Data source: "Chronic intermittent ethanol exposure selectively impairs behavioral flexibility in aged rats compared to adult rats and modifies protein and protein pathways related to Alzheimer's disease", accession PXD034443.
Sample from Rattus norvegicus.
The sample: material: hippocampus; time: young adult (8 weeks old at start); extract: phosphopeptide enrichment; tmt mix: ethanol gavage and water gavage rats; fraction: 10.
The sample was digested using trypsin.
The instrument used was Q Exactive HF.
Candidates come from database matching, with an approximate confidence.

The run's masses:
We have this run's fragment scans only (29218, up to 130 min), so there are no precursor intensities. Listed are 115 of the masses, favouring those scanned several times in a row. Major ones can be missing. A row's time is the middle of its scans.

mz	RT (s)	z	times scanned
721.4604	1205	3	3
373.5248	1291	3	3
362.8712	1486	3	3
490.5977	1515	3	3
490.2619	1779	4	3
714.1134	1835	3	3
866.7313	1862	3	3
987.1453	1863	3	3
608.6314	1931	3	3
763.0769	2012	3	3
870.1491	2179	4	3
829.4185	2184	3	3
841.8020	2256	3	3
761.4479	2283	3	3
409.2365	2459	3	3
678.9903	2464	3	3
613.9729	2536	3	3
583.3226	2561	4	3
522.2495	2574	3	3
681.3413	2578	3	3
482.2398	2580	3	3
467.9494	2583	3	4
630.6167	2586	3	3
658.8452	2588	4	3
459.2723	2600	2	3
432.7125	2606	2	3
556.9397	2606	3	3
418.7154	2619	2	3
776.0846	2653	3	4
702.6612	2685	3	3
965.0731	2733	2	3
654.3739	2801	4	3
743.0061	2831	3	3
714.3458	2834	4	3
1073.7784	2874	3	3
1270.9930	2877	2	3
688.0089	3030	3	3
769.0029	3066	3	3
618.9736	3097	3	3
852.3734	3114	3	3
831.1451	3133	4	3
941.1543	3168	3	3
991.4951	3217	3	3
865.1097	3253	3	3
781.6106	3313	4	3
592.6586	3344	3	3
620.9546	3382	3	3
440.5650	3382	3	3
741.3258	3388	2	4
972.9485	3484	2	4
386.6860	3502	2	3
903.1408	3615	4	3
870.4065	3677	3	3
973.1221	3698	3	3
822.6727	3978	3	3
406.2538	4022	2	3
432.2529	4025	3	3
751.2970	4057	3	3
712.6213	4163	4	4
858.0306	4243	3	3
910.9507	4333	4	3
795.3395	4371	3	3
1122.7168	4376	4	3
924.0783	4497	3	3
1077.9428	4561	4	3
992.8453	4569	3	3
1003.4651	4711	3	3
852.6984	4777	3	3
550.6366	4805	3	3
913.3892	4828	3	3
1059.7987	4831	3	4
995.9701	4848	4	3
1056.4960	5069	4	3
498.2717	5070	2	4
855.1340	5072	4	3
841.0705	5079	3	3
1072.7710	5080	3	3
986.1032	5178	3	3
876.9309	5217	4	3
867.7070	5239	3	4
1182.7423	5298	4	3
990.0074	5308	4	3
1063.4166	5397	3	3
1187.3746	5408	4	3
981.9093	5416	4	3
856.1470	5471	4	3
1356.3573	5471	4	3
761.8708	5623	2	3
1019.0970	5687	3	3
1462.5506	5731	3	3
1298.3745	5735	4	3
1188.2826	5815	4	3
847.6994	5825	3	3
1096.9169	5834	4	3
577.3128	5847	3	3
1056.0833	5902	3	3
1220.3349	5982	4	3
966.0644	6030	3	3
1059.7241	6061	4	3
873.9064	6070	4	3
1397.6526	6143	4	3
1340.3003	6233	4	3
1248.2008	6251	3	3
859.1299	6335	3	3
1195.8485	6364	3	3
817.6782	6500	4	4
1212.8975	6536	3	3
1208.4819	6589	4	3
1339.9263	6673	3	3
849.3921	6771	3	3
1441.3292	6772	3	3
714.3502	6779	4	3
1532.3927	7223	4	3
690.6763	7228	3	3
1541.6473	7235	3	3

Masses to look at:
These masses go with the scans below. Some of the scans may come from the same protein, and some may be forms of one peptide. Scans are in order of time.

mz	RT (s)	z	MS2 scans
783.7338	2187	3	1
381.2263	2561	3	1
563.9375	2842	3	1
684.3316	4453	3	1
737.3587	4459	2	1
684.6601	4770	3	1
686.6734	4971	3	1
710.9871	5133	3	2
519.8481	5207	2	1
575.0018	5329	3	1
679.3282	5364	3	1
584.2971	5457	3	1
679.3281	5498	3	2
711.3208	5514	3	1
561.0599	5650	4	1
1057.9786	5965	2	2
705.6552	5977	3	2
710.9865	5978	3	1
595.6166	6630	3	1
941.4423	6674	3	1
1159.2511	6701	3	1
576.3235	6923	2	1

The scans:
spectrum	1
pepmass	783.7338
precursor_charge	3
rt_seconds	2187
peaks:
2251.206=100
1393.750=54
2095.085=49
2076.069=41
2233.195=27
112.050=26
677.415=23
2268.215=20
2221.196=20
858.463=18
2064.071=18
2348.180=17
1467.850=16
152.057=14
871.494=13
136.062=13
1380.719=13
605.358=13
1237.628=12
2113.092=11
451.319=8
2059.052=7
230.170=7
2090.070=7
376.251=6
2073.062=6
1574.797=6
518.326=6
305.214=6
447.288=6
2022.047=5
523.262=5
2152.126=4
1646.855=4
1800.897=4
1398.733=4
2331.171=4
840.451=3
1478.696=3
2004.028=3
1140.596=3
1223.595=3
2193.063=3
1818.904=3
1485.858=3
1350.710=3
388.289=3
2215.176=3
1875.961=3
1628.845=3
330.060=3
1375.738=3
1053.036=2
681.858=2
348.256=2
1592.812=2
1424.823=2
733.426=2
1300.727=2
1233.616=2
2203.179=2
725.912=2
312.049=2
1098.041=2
Candidate peptides:
1) (+304.21)-AAASPSS(+79.97)PRGPDGHPEK(+304.21) - 0.90
2) (+304.21)-AAASPS(+79.97)SPRGPDGHPEK(+304.21) - 0.10
Localization is not certain.
From: Kinase non-catalytic C-lobe domain-containing protein 1 (Kndc1, D4A8Q2)
Explained peaks for the leading candidate:
mz,ion
305.21,tag ion
348.26,a1+
376.25,b1+
447.29,b2+
451.32,y1+
518.33,b3+
523.26,int. PRGPD
605.36,b4+
677.42,y3+
858.46,b7-H3PO4+
871.49,y5+
1140.60,y8+
1375.74,y10-H2O+
1380.72,b12-H3PO4+
1393.75,y10+
1478.70,b12+
1574.80,b14-H3PO4+
1646.86,y13-H3PO4+
1800.90,b16-H3PO4+
1875.96,y16-H3PO4+

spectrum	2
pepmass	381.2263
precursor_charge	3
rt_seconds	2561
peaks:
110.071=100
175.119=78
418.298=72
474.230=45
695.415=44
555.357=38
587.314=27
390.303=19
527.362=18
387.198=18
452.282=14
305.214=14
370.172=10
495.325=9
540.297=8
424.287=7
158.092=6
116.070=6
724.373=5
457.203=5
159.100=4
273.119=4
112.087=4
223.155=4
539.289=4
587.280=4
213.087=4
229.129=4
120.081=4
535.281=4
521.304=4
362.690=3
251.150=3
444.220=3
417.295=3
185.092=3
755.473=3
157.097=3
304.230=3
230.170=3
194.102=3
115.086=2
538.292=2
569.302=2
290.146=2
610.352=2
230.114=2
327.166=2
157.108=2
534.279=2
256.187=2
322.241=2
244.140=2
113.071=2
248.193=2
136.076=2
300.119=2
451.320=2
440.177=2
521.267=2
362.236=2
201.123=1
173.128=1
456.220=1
Candidate peptides:
1) (+304.21)-LHISPDR - 0.99
From: Macrophage migration inhibitory factor (Mif, P30904)
Explained peaks:
mz,ion
110.07,Imm-H
112.09,Imm-R-NH3
157.10,int. SP-CO
157.11,y1-H2O+
158.09,y1-NH3+
173.13,int. IS-CO
175.12,y1+
185.09,int. SP
194.10,y3++
201.12,int. IS
213.09,int. PD
223.16,int. HI-CO
251.15,int. HI
273.12,y2-NH3+
290.15,y2+
300.12,int. SPD
305.21,tag ion
362.69,y6++
370.17,y3-NH3+
387.20,y3+
390.30,a1+
418.30,b1+
456.22,y4-H2O+
457.20,y4-NH3+
474.23,y4+
527.36,a2+
555.36,b2+
569.30,y5-H2O+
587.31,y5+
724.37,y6+
755.47,b4+

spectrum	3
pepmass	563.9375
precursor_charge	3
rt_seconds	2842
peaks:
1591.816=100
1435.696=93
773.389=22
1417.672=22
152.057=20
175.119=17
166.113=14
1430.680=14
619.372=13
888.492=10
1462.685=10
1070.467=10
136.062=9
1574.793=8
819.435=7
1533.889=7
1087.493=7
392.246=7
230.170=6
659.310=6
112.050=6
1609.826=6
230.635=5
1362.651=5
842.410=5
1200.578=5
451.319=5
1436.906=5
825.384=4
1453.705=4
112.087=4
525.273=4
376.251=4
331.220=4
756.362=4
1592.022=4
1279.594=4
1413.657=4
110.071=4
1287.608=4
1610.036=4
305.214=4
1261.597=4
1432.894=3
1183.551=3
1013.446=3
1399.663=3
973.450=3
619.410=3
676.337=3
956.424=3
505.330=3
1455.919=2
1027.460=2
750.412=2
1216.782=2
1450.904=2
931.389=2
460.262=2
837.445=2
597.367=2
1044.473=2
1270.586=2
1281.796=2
Candidate peptides:
1) (+304.21)-SLGGMS(+79.97)PSEERR - 0.99
From: Unconventional myosin-IXa (Myo9a, Q9Z1N3)
Explained peaks:
mz,ion
112.09,Imm-R-NH3
166.11,y2++
175.12,y1+
230.64,y3++
305.21,tag ion
331.22,y2+
392.25,b1+
460.26,y3+
505.33,b2+
619.37,b4+
659.31,y5-NH3+
676.34,y5+
750.41,b5+
756.36,y6-NH3+
773.39,y6+
819.44,b6-H3PO4+
842.41,y7-H3PO4+
973.45,y8-H3PO4+
1087.49,y10-H3PO4+
1200.58,y11-H3PO4+
1261.60,b10-H3PO4+

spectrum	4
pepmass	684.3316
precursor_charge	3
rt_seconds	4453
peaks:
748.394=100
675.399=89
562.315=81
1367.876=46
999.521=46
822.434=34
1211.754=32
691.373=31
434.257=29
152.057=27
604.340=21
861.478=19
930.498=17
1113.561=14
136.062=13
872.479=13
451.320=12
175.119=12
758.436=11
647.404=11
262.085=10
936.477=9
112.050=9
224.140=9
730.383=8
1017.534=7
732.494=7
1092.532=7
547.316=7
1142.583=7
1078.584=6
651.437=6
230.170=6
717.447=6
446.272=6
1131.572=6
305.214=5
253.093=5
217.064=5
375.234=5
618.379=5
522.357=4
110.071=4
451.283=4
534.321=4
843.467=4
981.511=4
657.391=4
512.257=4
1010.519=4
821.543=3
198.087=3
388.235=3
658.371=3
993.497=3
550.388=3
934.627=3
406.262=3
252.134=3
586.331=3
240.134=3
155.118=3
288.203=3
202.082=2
Candidate peptides:
1) (+304.21)-EQLM(+15.99)NSS(+79.97)LGSGTASLR - 0.95
From: Disks large homolog 4 (Dlg4, P31016)
Explained peaks:
mz,ion
175.12,y1+
202.08,int. NS
262.09,int. M(+15.99)N
288.20,y2+
305.21,tag ion
375.23,y3+
406.26,a1+
434.26,b1+
446.27,y4+
534.32,a2+
547.32,y5+
562.32,b2+
586.33,y6-H2O+
604.34,y6+
647.40,a3+
657.39,b3-H2O+
658.37,b3-NH3+
675.40,b3+
691.37,y7+
730.38,y8-H2O+
748.39,y8+
758.44,b4-CH4SO+
822.43,b4+
843.47,y9-H2O+
861.48,y9+
872.48,b5-CH4SO+
930.50,y10-H3PO4+
936.48,b5+
1017.53,y11-H3PO4+
1092.53,b7-H3PO4+
1131.57,y12-H3PO4+

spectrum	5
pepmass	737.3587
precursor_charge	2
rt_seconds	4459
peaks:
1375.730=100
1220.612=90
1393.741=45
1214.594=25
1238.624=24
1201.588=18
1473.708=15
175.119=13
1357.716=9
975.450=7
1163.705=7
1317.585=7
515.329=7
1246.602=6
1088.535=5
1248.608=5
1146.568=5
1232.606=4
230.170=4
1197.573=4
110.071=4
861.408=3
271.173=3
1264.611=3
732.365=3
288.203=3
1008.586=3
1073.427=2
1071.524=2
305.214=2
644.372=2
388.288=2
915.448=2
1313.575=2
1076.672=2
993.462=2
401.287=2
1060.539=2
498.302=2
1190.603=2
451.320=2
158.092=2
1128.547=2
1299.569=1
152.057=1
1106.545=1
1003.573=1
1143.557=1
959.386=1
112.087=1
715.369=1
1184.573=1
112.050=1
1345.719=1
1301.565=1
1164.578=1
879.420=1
Candidate peptides: not identified

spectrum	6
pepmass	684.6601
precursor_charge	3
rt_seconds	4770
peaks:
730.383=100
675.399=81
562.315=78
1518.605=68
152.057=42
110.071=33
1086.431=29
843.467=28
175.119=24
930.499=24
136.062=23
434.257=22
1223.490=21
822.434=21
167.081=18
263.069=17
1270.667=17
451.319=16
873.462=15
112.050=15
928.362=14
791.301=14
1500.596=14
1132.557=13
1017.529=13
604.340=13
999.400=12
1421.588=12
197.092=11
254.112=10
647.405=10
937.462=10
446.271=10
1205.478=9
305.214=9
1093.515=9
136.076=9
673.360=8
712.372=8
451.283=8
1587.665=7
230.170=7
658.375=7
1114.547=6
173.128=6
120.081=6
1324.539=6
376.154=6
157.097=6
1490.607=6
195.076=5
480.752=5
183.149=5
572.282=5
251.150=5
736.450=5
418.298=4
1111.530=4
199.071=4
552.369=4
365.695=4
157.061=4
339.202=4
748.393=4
Against scan 4, this peptide measures about 0.99 Da heavier. Shared peaks include that scan's b1+, b2+, b3+, b4+, y1+, y4+ and y6+. Shifted by that mass: that scan's b5+ to 937.46.
Candidate peptides:
1) (+304.21)-EQLM(+15.99)N(+0.98)SSLGS(+79.97)GTASLR - 0.90
From: Disks large homolog 4 (Dlg4, P31016)
Explained peaks:
mz,ion
175.12,y1+
263.07,int. M(+15.99)N(+0.98)
305.21,tag ion
365.70,y8-H3PO4++
376.15,int. LM(+15.99)N(+0.98)
434.26,b1+
446.27,y4+
562.32,b2+
604.34,y6+
647.41,a3+
658.38,b3-NH3+
673.36,y7-H3PO4+
675.40,b3+
730.38,y8-H3PO4+
822.43,b4+
843.47,y9-H3PO4+
873.46,b5-CH4SO+
930.50,y10-H3PO4+
937.46,b5+
1017.53,y11-H3PO4+
1093.52,b7-H2O+
1111.53,b7+
1132.56,y12-H3PO4+

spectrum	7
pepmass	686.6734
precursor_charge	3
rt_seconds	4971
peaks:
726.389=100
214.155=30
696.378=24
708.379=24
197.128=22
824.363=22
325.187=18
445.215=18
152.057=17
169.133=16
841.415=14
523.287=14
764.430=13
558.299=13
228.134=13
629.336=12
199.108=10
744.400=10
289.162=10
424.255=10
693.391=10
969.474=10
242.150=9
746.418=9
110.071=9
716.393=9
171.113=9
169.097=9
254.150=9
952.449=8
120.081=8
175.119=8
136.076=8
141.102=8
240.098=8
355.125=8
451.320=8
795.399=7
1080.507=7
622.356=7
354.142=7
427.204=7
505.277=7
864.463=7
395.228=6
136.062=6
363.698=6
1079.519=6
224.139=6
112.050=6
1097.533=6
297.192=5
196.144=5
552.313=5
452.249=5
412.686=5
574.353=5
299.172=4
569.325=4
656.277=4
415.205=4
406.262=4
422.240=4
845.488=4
Candidate peptides: none found

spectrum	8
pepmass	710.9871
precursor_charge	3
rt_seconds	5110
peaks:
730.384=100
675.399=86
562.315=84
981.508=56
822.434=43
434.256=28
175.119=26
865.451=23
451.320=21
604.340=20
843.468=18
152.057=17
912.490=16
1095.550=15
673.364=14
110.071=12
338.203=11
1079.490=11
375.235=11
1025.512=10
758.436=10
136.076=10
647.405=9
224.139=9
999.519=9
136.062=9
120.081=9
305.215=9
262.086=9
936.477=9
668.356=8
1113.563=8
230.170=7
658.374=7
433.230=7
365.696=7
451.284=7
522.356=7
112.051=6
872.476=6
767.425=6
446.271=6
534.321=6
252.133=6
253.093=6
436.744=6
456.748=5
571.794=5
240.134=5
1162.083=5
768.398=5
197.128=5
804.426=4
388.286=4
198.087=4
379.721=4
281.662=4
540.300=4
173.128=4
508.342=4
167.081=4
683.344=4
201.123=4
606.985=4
Relative to scan 4, this peptide measures about 79.97 Da heavier. Shared peaks include scan 4's b2+, b3+, b4+, b5+, y1+, y3+, y4+ and y6+.
Candidate peptides:
1) (+304.21)-EQLM(+15.99)NSS(+79.97)LGS(+79.97)GTASLR - 0.50
2) (+304.21)-EQLM(+15.99)NS(+79.97)SLGS(+79.97)GTASLR - 0.50
Localization is not certain.
From: Disks large homolog 4 (Dlg4, P31016)
Explained peaks for the leading candidate:
mz,ion
173.13,int. SL-CO
175.12,y1+
201.12,int. SL
262.09,int. M(+15.99)N
305.22,tag ion
365.70,y8-H3PO4++
375.24,y3+
434.26,b1+
446.27,y4+
534.32,a2+
562.32,b2+
604.34,y6+
647.41,a3+
658.37,b3-NH3+
673.36,y7-H3PO4+
675.40,b3+
730.38,y8-H3PO4+
758.44,b4-CH4SO+
804.43,b4-H2O+
822.43,b4+
843.47,y9-H3PO4+
872.48,b5-CH4SO+
936.48,b5+

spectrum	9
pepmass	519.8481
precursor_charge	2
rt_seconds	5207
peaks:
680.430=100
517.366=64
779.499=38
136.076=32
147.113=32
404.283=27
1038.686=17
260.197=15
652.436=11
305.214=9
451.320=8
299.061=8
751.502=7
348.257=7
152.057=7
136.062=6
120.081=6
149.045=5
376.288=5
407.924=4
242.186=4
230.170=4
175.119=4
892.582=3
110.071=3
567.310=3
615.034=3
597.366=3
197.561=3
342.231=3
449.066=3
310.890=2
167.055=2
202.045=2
Candidate peptides: unassigned

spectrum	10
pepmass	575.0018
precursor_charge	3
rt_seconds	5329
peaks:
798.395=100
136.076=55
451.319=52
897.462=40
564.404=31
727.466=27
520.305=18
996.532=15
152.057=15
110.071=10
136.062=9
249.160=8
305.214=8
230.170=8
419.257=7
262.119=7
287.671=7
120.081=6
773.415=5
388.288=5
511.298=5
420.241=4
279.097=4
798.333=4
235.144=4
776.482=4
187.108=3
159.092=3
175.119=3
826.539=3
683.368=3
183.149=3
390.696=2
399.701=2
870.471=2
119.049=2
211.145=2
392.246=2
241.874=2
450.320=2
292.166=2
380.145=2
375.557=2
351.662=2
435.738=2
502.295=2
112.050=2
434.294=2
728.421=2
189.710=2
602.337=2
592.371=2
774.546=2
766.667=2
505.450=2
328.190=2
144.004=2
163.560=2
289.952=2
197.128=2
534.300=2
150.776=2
Candidate peptides:
1) (+304.21)-NTYDVVYLK(+304.21) - 0.99
From: Disks large homolog 4 (Dlg4, P31016)
Explained peaks:
mz,ion
136.08,Imm-Y
279.10,int. YD
305.21,tag ion
380.15,int. TYD
419.26,b1+
434.29,y1-NH3+
451.32,y1+
502.30,b2-H2O+
520.31,b2+
564.40,y2+
683.37,b3+
727.47,y3+
798.40,b4+
826.54,y4+
897.46,b5+
996.53,b6+

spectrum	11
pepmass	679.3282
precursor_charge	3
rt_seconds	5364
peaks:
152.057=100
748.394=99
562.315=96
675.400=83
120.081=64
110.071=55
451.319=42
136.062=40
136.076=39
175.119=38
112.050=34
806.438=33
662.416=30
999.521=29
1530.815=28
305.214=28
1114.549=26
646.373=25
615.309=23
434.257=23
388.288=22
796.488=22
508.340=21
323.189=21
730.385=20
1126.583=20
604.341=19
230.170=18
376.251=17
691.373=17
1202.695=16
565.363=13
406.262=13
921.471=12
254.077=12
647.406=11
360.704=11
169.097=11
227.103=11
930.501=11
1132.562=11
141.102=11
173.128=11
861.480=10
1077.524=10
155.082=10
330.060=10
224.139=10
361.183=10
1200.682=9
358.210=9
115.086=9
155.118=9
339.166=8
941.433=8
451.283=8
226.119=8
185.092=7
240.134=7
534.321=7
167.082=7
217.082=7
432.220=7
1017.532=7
Relative to scan 6, this peptide measures about 16.00 Da lighter. The peaks in common include that scan's b1+, b2+, b3+, y1+ and y6+. Shifted by that mass: scan 6's b4+ to 806.44, b5+ to 921.47.
Candidate peptides:
1) (+304.21)-EQLMN(+0.98)S(+79.97)SLGSGTASLR - 0.90
From: Disks large homolog 4 (Dlg4, P31016)
Explained peaks:
mz,ion
175.12,y1+
305.21,tag ion
358.21,y3-NH3+
406.26,a1+
434.26,b1+
534.32,a2+
562.32,b2+
604.34,y6+
647.41,a3+
675.40,b3+
691.37,y7+
730.39,y8-H2O+
748.39,y8+
806.44,b4+
861.48,y9+
921.47,b5+
930.50,y10-H2O+
1017.53,y11-H3PO4+
1077.52,b7-H3PO4+
1132.56,y12-H3PO4+

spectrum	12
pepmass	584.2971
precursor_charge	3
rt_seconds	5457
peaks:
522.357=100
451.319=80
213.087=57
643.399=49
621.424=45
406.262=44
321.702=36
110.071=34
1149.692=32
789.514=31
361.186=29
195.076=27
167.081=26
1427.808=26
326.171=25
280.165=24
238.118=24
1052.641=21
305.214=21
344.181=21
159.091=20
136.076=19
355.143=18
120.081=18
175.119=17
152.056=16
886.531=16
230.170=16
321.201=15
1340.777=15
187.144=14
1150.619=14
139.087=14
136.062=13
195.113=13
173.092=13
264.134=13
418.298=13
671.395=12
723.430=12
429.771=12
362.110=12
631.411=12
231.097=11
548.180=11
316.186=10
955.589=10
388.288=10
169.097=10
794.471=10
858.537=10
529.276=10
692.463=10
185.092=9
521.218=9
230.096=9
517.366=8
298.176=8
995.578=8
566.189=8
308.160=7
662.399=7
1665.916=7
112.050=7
Candidate peptides:
1) (+42.01)-STIC(+57.02)PPPS(+79.97)PAVAK(+304.21) - 0.99
From: Guanine nucleotide exchange factor C9orf72 homolog (C9orf72, Q66HC3)
Explained peaks:
mz,ion
213.09,b2-H2O+
231.10,b2+
305.21,tag ion
316.19,a3+
326.17,b3-H2O+
344.18,b3+
355.14,int. C(+57.02)PP
362.11,int. PPS(+79.97)
429.77,y6-H3PO4++
451.32,y1+
522.36,y2+
621.42,y3+
692.46,y4+
789.51,y5+
858.54,y6-H3PO4+
955.59,y7-H3PO4+
1052.64,y8-H3PO4+
1149.69,y9-H3PO4+
1150.62,y8+

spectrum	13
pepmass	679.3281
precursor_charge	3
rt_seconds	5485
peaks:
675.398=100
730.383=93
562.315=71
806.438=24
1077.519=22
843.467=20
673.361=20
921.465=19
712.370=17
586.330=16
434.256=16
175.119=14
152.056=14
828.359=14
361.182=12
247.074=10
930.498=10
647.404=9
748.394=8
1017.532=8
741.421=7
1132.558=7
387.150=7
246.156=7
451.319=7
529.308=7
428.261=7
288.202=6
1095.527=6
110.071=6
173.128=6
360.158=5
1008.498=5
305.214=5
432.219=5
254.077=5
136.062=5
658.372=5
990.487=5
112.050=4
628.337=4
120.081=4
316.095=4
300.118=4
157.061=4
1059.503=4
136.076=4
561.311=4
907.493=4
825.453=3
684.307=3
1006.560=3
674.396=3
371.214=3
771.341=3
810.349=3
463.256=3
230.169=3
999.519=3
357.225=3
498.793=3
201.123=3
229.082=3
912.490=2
The same precursor as scan 11, but 2 min later. A modification may sit on another residue here, which would move the fragments between the two sites. Shared peaks include that scan's b1+, b2+, b3+, b4+, b5+ and y1+.
Candidate peptides:
1) (+304.21)-EQLMN(+0.98)SSLGSGT(+79.97)ASLR - 0.90
From: Disks large homolog 4 (Dlg4, P31016)
Explained peaks:
mz,ion
173.13,int. SL-CO
175.12,y1+
201.12,int. SL
247.07,int. MN(+0.98)
288.20,y2+
305.21,tag ion
357.23,y3-H2O+
360.16,int. LMN(+0.98)
428.26,y4-H2O+
434.26,b1+
529.31,y5-H3PO4+
562.32,b2+
586.33,y6-H3PO4+
647.40,a3+
658.37,b3-NH3+
673.36,y7-H3PO4+
675.40,b3+
684.31,y6+
730.38,y8-H3PO4+
771.34,y7+
806.44,b4+
810.35,y8-H2O+
828.36,y8+
843.47,y9-H3PO4+
921.47,b5+
930.50,y10-H3PO4+
990.49,b6-H2O+
1008.50,b6+
1017.53,y11-H3PO4+
1077.52,b7-H2O+
1095.53,b7+
1132.56,y12-H3PO4+

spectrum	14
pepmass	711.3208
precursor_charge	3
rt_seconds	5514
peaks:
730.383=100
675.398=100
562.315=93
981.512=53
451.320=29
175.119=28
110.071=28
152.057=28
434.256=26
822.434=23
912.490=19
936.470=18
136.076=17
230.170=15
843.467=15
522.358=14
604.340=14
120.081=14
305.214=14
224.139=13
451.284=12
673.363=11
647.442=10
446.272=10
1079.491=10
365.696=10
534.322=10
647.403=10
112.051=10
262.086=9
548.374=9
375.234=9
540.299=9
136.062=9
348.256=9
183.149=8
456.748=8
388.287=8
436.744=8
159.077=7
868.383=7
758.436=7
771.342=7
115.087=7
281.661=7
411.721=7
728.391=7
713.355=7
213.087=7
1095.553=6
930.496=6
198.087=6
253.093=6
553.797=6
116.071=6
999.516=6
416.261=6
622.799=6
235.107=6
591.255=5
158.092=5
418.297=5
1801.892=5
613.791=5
Candidate peptides:
1) (+304.21)-EQLM(+15.99)NS(+79.97)SLGS(+79.97)GTASLR with an M+1 precursor - 0.85
2) (+304.21)-EQLM(+15.99)NSS(+79.97)LGS(+79.97)GTASLR with an M+1 precursor - 0.15
Localization is not certain.
From: Disks large homolog 4 (Dlg4, P31016)
Explained peaks for the leading candidate:
mz,ion
158.09,y1-NH3+
159.08,int. GT
175.12,y1+
262.09,int. M(+15.99)N
305.21,tag ion
365.70,y8-H3PO4++
375.23,y3+
434.26,b1+
446.27,y4+
534.32,a2+
562.32,b2+
604.34,y6+
647.40,a3+
673.36,y7-H3PO4+
675.40,b3+
730.38,y8-H3PO4+
758.44,b4-CH4SO+
771.34,y7+
822.43,b4+
843.47,y9-H3PO4+
930.50,y10-H3PO4+
936.47,b5+

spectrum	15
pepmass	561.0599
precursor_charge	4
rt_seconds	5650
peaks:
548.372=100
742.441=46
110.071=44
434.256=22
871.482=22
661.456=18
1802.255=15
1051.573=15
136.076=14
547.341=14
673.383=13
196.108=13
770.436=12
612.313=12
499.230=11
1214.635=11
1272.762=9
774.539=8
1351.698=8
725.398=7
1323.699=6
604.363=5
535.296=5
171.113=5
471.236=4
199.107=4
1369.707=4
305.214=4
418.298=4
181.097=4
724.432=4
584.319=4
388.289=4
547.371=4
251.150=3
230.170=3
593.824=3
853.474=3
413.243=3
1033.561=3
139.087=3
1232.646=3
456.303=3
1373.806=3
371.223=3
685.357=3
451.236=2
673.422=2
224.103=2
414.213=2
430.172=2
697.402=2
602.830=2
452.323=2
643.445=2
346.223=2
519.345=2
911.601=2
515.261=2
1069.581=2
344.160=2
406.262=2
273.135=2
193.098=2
Candidate peptides:
1) (+304.21)-ELGS(+79.97)PTPTYHLLPK(+304.21) - 0.98
From: Y+L amino acid transporter 2 (Slc7a6, D3ZMM8)
Explained peaks:
mz,ion
110.07,Imm-H
136.08,Imm-Y
171.11,int. LG
181.10,int. PT-H2O
199.11,int. PT
251.15,int. HL
305.21,tag ion
406.26,a1+
414.21,int. YHL
434.26,b1+
456.30,y5++
499.23,int. PTYH
515.26,int. TYHL
519.35,a2+
547.34,b2+
548.37,y2+
604.36,b3+
612.31,int. PTYHL
643.45,y3-H2O+
661.46,y3+
673.38,b4-H3PO4+
685.36,b10-H3PO4++
725.40,int. PTYHLL
770.44,b5-H3PO4+
774.54,y4+
871.48,b6-H3PO4+
911.60,y5+
1069.58,b8-H3PO4+
1232.65,b9-H3PO4+
1272.76,y8+
1369.71,b10-H3PO4+
1373.81,y9+

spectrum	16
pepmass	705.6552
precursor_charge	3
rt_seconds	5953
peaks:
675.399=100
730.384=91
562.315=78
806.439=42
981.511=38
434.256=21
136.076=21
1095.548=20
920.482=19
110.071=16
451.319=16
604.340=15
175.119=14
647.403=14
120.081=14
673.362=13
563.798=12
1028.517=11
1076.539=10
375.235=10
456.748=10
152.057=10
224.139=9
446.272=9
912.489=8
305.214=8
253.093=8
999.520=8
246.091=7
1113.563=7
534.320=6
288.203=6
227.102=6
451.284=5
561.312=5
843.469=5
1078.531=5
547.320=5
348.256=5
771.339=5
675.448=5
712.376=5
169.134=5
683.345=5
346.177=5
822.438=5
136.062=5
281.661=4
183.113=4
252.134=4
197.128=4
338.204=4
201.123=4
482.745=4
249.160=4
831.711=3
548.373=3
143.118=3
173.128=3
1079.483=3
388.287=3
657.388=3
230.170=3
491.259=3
Relative to scan 4, the neutral mass is about 63.97 Da heavier. Recurring here: that scan's b2+, b3+, y1+, y2+, y3+, y4+, y5+ and y6+.
Candidate peptides:
1) (+304.21)-EQLMNSS(+79.97)LGS(+79.97)GTASLR - 0.60
2) (+304.21)-EQLMNS(+79.97)SLGS(+79.97)GTASLR - 0.35
Localization is not certain.
From: Disks large homolog 4 (Dlg4, P31016)
Explained peaks for the leading candidate:
mz,ion
173.13,int. SL-CO
175.12,y1+
183.11,int. SL-H2O
201.12,int. SL
246.09,int. MN
288.20,y2+
305.21,tag ion
375.24,y3+
434.26,b1+
446.27,y4+
534.32,a2+
547.32,y5+
562.32,b2+
604.34,y6+
647.40,a3+
657.39,b3-H2O+
673.36,y7-H3PO4+
675.40,b3+
730.38,y8-H3PO4+
771.34,y7+
806.44,b4+
843.47,y9-H3PO4+
920.48,b5+
1076.54,b7-H3PO4+

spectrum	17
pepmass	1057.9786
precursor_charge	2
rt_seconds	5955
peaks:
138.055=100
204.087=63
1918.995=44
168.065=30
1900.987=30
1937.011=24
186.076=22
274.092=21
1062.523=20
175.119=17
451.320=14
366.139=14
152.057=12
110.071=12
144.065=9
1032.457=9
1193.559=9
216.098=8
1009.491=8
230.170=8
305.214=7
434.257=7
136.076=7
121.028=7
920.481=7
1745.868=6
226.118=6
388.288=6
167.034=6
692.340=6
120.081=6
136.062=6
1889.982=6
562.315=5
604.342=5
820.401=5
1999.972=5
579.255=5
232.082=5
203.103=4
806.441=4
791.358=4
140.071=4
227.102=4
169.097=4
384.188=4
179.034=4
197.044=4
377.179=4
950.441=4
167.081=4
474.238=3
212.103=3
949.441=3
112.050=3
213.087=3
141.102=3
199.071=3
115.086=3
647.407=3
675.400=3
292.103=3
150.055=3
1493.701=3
Candidate peptides:
1) (+304.21)-EQLMNS(+79.97)SLGS(+79.97)GTASLR - 0.35
2) (+304.21)-EQLMNS(+79.97)S(+79.97)LGSGTASLR - 0.25
3) (+304.21)-EQLMNSS(+79.97)LGS(+79.97)GTASLR - 0.25
Localization is not certain.
From: Disks large homolog 4 (Dlg4, P31016)
Explained peaks for the leading candidate:
mz,ion
175.12,y1+
305.21,tag ion
434.26,b1+
562.32,b2+
604.34,y6+
647.41,a3+
675.40,b3+
806.44,b4+
920.48,b5+

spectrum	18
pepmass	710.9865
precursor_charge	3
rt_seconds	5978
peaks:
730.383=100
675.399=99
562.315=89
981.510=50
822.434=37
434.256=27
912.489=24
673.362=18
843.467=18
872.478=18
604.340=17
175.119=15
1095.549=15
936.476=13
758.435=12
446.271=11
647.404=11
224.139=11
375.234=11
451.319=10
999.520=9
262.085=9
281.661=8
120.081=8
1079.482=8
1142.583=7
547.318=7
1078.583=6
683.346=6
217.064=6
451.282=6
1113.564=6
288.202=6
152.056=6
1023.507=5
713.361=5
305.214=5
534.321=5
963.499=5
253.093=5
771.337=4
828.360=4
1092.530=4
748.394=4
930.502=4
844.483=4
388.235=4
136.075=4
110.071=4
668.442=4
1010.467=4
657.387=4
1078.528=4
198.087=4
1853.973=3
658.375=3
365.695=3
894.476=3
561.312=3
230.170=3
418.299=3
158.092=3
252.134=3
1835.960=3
Compared with scan 4, the neutral mass is about 79.96 Da heavier. Recurring here: scan 4's b4+, b5+, y1+, y2+, y3+, y4+, y5+ and y6+. Shifted by that mass: that scan's y7+ to 771.34, y8+ to 828.36.
Candidate peptides:
1) (+304.21)-EQLM(+15.99)NSS(+79.97)LGS(+79.97)GTASLR - 0.80
2) (+304.21)-EQLM(+15.99)NS(+79.97)SLGS(+79.97)GTASLR - 0.15
Localization is not certain.
From: Disks large homolog 4 (Dlg4, P31016)
Explained peaks for the leading candidate:
mz,ion
158.09,y1-NH3+
175.12,y1+
262.09,int. M(+15.99)N
288.20,y2+
305.21,tag ion
365.70,y8-H3PO4++
375.23,y3+
434.26,b1+
446.27,y4+
534.32,a2+
547.32,y5+
562.32,b2+
604.34,y6+
647.40,a3+
657.39,b3-H2O+
658.38,b3-NH3+
673.36,y7-H3PO4+
675.40,b3+
730.38,y8-H3PO4+
758.44,b4-CH4SO+
771.34,y7+
822.43,b4+
828.36,y8+
843.47,y9-H3PO4+
872.48,b5-CH4SO+
936.48,b5+
1010.47,y10-H3PO4+
1023.51,b6+
1092.53,b7-H3PO4+

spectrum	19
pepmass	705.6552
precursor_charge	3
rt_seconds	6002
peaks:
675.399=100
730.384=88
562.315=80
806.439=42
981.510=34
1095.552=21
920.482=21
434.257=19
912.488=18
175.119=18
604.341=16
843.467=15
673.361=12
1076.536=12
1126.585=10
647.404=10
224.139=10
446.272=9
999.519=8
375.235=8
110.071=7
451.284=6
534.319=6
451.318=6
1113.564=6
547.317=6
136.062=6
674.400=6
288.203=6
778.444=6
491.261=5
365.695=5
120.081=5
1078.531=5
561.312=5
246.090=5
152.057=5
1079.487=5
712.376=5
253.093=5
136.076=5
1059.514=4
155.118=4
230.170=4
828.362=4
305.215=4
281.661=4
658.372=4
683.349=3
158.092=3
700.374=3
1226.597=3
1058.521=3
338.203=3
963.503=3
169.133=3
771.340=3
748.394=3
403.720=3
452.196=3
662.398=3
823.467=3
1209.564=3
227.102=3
Compared with scan 4, this peptide measures about 63.97 Da heavier. Recurring here: scan 4's b2+, b3+, y1+, y2+, y3+, y4+, y5+ and y6+.
Candidate peptides:
1) (+304.21)-EQLMNSS(+79.97)LGS(+79.97)GTASLR - 0.60
2) (+304.21)-EQLMNS(+79.97)SLGS(+79.97)GTASLR - 0.35
Localization is not certain.
From: Disks large homolog 4 (Dlg4, P31016)
Explained peaks for the leading candidate:
mz,ion
158.09,y1-NH3+
175.12,y1+
246.09,int. MN
288.20,y2+
305.22,tag ion
365.70,y8-H3PO4++
375.24,y3+
434.26,b1+
446.27,y4+
534.32,a2+
547.32,y5+
562.32,b2+
604.34,y6+
647.40,a3+
658.37,b3-NH3+
673.36,y7-H3PO4+
675.40,b3+
730.38,y8-H3PO4+
771.34,y7+
778.44,a4+
806.44,b4+
828.36,y8+
843.47,y9-H3PO4+
920.48,b5+
1076.54,b7-H3PO4+

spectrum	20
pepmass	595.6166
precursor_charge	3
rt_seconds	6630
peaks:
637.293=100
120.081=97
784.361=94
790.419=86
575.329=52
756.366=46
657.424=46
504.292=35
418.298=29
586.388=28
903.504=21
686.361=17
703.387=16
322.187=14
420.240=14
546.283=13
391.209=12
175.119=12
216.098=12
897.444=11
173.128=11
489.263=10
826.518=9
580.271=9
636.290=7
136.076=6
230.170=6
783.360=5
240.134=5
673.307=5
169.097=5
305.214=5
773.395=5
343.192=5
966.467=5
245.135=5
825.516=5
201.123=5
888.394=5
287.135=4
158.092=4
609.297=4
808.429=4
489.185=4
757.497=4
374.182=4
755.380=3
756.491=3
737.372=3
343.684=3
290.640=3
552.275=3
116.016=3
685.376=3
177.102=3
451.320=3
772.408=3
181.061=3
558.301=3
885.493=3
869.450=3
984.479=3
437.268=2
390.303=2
Candidate peptides:
1) (+304.21)-DC(+57.02)GFLSQALS(+79.97)FR - 0.99
From: Disks large homolog 4 (Dlg4, P31016)
Explained peaks:
mz,ion
120.08,Imm-F
158.09,y1-NH3+
173.13,int. LS-CO
175.12,y1+
201.12,int. LS
216.10,int. SQ
287.14,int. SQA
305.21,tag ion
322.19,y2+
391.21,y3-H3PO4+
420.24,b1+
489.19,y3+
504.29,y4-H3PO4+
552.28,a2+
575.33,y5-H3PO4+
580.27,b2+
609.30,a3+
637.29,b3+
673.31,y5+
703.39,y6-H3PO4+
756.37,a4+
783.36,y6-H2O+
784.36,b4+
790.42,y7-H3PO4+
869.45,a5+
888.39,y7+
897.44,b5+
903.50,y8-H3PO4+
966.47,b6-H2O+
984.48,b6+

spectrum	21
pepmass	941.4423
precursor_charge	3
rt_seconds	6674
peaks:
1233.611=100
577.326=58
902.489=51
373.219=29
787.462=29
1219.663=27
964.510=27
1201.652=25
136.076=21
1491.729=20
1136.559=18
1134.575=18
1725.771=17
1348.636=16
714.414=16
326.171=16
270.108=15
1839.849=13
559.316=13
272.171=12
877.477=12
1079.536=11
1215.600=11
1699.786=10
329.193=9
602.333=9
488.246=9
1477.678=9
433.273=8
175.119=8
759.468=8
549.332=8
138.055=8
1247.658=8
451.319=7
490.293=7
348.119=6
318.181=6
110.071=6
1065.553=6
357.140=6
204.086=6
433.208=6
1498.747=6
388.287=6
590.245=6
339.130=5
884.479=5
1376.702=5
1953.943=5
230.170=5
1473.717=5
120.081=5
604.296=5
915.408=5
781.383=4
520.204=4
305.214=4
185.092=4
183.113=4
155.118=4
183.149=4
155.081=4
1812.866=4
Candidate peptides:
1) (+304.21)-GAGSPLDYS(+79.97)LEDPGDSYILDTPR - 0.99
From: RCG31274 (Klhdc7a, A6ITN4)
Explained peaks:
mz,ion
136.08,Imm-Y
155.08,int. PG
175.12,y1+
185.09,int. SP
270.11,int. DPG
272.17,y2+
305.21,tag ion
326.17,int. PLD
357.14,int. PGDS
373.22,y3+
433.27,b2+
488.25,y4+
490.29,b3+
520.20,int. PGDSY
549.33,a4+
559.32,b4-H2O+
577.33,b4+
714.41,y6+
759.47,a6+
787.46,b6+
877.48,y7+
884.48,b7-H2O+
902.49,b7+
964.51,y8+
1065.55,b8+
1079.54,y9+
1134.58,b9-H3PO4+
1136.56,y10+
1215.60,y11-H2O+
1233.61,y11+
1247.66,b10-H3PO4+
1348.64,y12+
1376.70,b11-H3PO4+
1477.68,y13+
1491.73,b12-H3PO4+
1725.77,b14-H2O+

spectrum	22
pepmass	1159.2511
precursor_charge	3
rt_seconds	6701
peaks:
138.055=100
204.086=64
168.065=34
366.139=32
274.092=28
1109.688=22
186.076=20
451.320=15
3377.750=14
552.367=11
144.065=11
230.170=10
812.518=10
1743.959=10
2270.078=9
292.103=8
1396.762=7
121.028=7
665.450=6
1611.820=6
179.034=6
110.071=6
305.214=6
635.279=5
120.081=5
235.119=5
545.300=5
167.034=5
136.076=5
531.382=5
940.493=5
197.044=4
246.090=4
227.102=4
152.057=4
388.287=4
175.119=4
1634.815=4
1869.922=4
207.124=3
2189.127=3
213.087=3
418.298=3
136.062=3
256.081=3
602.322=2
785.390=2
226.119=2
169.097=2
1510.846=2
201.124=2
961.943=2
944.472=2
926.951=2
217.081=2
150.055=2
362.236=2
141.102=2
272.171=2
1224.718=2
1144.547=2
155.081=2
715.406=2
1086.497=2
Candidate peptides:
1) (+304.21)-GNS(+79.97)GLGFSIAGGTDNPHIGDDPSIFITK(+304.21) - 0.90
From: Disks large homolog 4 (Dlg4, P31016)
Explained peaks:
mz,ion
110.07,Imm-H
120.08,Imm-F
305.21,tag ion
362.24,b1+
451.32,y1+
545.30,b3-H3PO4+
552.37,y2+
602.32,b4-H3PO4+
665.45,y3+
715.41,b5-H3PO4+
812.52,y4+
1086.50,b8-H2O+
1109.69,y7+
1224.72,y8+
1396.76,y10+
1634.82,b15-H3PO4+
1743.96,y13+

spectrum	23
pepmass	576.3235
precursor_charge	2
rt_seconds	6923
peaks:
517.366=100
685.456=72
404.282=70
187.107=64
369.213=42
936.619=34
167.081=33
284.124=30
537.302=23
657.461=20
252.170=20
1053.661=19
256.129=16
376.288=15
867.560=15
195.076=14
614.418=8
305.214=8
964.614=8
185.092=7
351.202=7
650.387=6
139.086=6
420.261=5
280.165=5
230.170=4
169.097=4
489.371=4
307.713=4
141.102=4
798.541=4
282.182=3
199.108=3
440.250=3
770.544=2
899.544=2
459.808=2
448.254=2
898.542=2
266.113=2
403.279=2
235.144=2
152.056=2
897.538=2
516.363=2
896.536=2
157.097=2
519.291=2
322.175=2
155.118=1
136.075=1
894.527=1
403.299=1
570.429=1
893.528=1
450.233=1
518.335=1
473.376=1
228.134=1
Candidate peptides:
1) (+304.21)-VLPALS(+79.97)PA - 0.99
From: Fumarylacetoacetase (Fah, P25093)
Explained peaks:
mz,ion
169.10,y2-H2O+
187.11,y2+
256.13,y3-H3PO4+
282.18,int. LPA
305.21,tag ion
369.21,y4-H3PO4+
376.29,a1+
404.28,b1+
440.25,y5-H3PO4+
489.37,a2+
517.37,b2+
537.30,y6-H3PO4+
614.42,b3+
650.39,y7-H3PO4+
657.46,a4+
685.46,b4+
770.54,a5+
798.54,b5+
867.56,b6-H3PO4+
964.61,b7-H3PO4+

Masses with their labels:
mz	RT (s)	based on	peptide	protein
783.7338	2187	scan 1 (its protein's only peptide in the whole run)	(+304.21)-AAASPSS(+79.97)PRGPDGHPEK(+304.21) (site uncertain)	Kndc1 (rests on one peptide)
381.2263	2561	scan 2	(+304.21)-LHISPDR	Mif
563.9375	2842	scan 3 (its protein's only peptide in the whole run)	(+304.21)-SLGGMS(+79.97)PSEERR	Myo9a (rests on one peptide)
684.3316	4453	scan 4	(+304.21)-EQLM(+15.99)NSS(+79.97)LGSGTASLR	Dlg4
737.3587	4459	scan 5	unlabelled	-
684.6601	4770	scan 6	(+304.21)-EQLM(+15.99)N(+0.98)SSLGS(+79.97)GTASLR	Dlg4
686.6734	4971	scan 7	unlabelled	-
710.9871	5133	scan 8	(+304.21)-EQLM(+15.99)NSS(+79.97)LGS(+79.97)GTASLR (site uncertain)	Dlg4
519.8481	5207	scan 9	unlabelled	-
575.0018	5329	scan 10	(+304.21)-NTYDVVYLK(+304.21)	Dlg4
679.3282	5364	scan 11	(+304.21)-EQLMN(+0.98)S(+79.97)SLGSGTASLR	Dlg4
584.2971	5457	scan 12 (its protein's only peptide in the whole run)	(+42.01)-STIC(+57.02)PPPS(+79.97)PAVAK(+304.21)	C9orf72 (rests on one peptide)
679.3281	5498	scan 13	(+304.21)-EQLMN(+0.98)SSLGSGT(+79.97)ASLR	Dlg4
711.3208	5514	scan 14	(+304.21)-EQLM(+15.99)NS(+79.97)SLGS(+79.97)GTASLR with an M+1 precursor (site uncertain)	Dlg4
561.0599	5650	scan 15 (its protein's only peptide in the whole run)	(+304.21)-ELGS(+79.97)PTPTYHLLPK(+304.21)	Slc7a6 (rests on one peptide)
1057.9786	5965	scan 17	(+304.21)-EQLMNS(+79.97)SLGS(+79.97)GTASLR (site uncertain)	Dlg4
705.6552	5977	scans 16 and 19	(+304.21)-EQLMNSS(+79.97)LGS(+79.97)GTASLR (site uncertain)	Dlg4
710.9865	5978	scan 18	(+304.21)-EQLM(+15.99)NSS(+79.97)LGS(+79.97)GTASLR (site uncertain)	Dlg4
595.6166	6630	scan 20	(+304.21)-DC(+57.02)GFLSQALS(+79.97)FR	Dlg4
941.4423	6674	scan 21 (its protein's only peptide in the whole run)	(+304.21)-GAGSPLDYS(+79.97)LEDPGDSYILDTPR	Klhdc7a (rests on one peptide)
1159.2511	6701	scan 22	(+304.21)-GNS(+79.97)GLGFSIAGGTDNPHIGDDPSIFITK(+304.21)	Dlg4
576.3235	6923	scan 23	(+304.21)-VLPALS(+79.97)PA	Fah

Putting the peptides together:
- Scans 4, 6, 8, 10, 11, 13, 14, 16, 17, 18, 19, 20 and 22: 4 peptides of Disks large homolog 4 (Dlg4, P31016). These scans cover residues 71-98, 234-242, 409-424 and 444-455 of its 724 residues.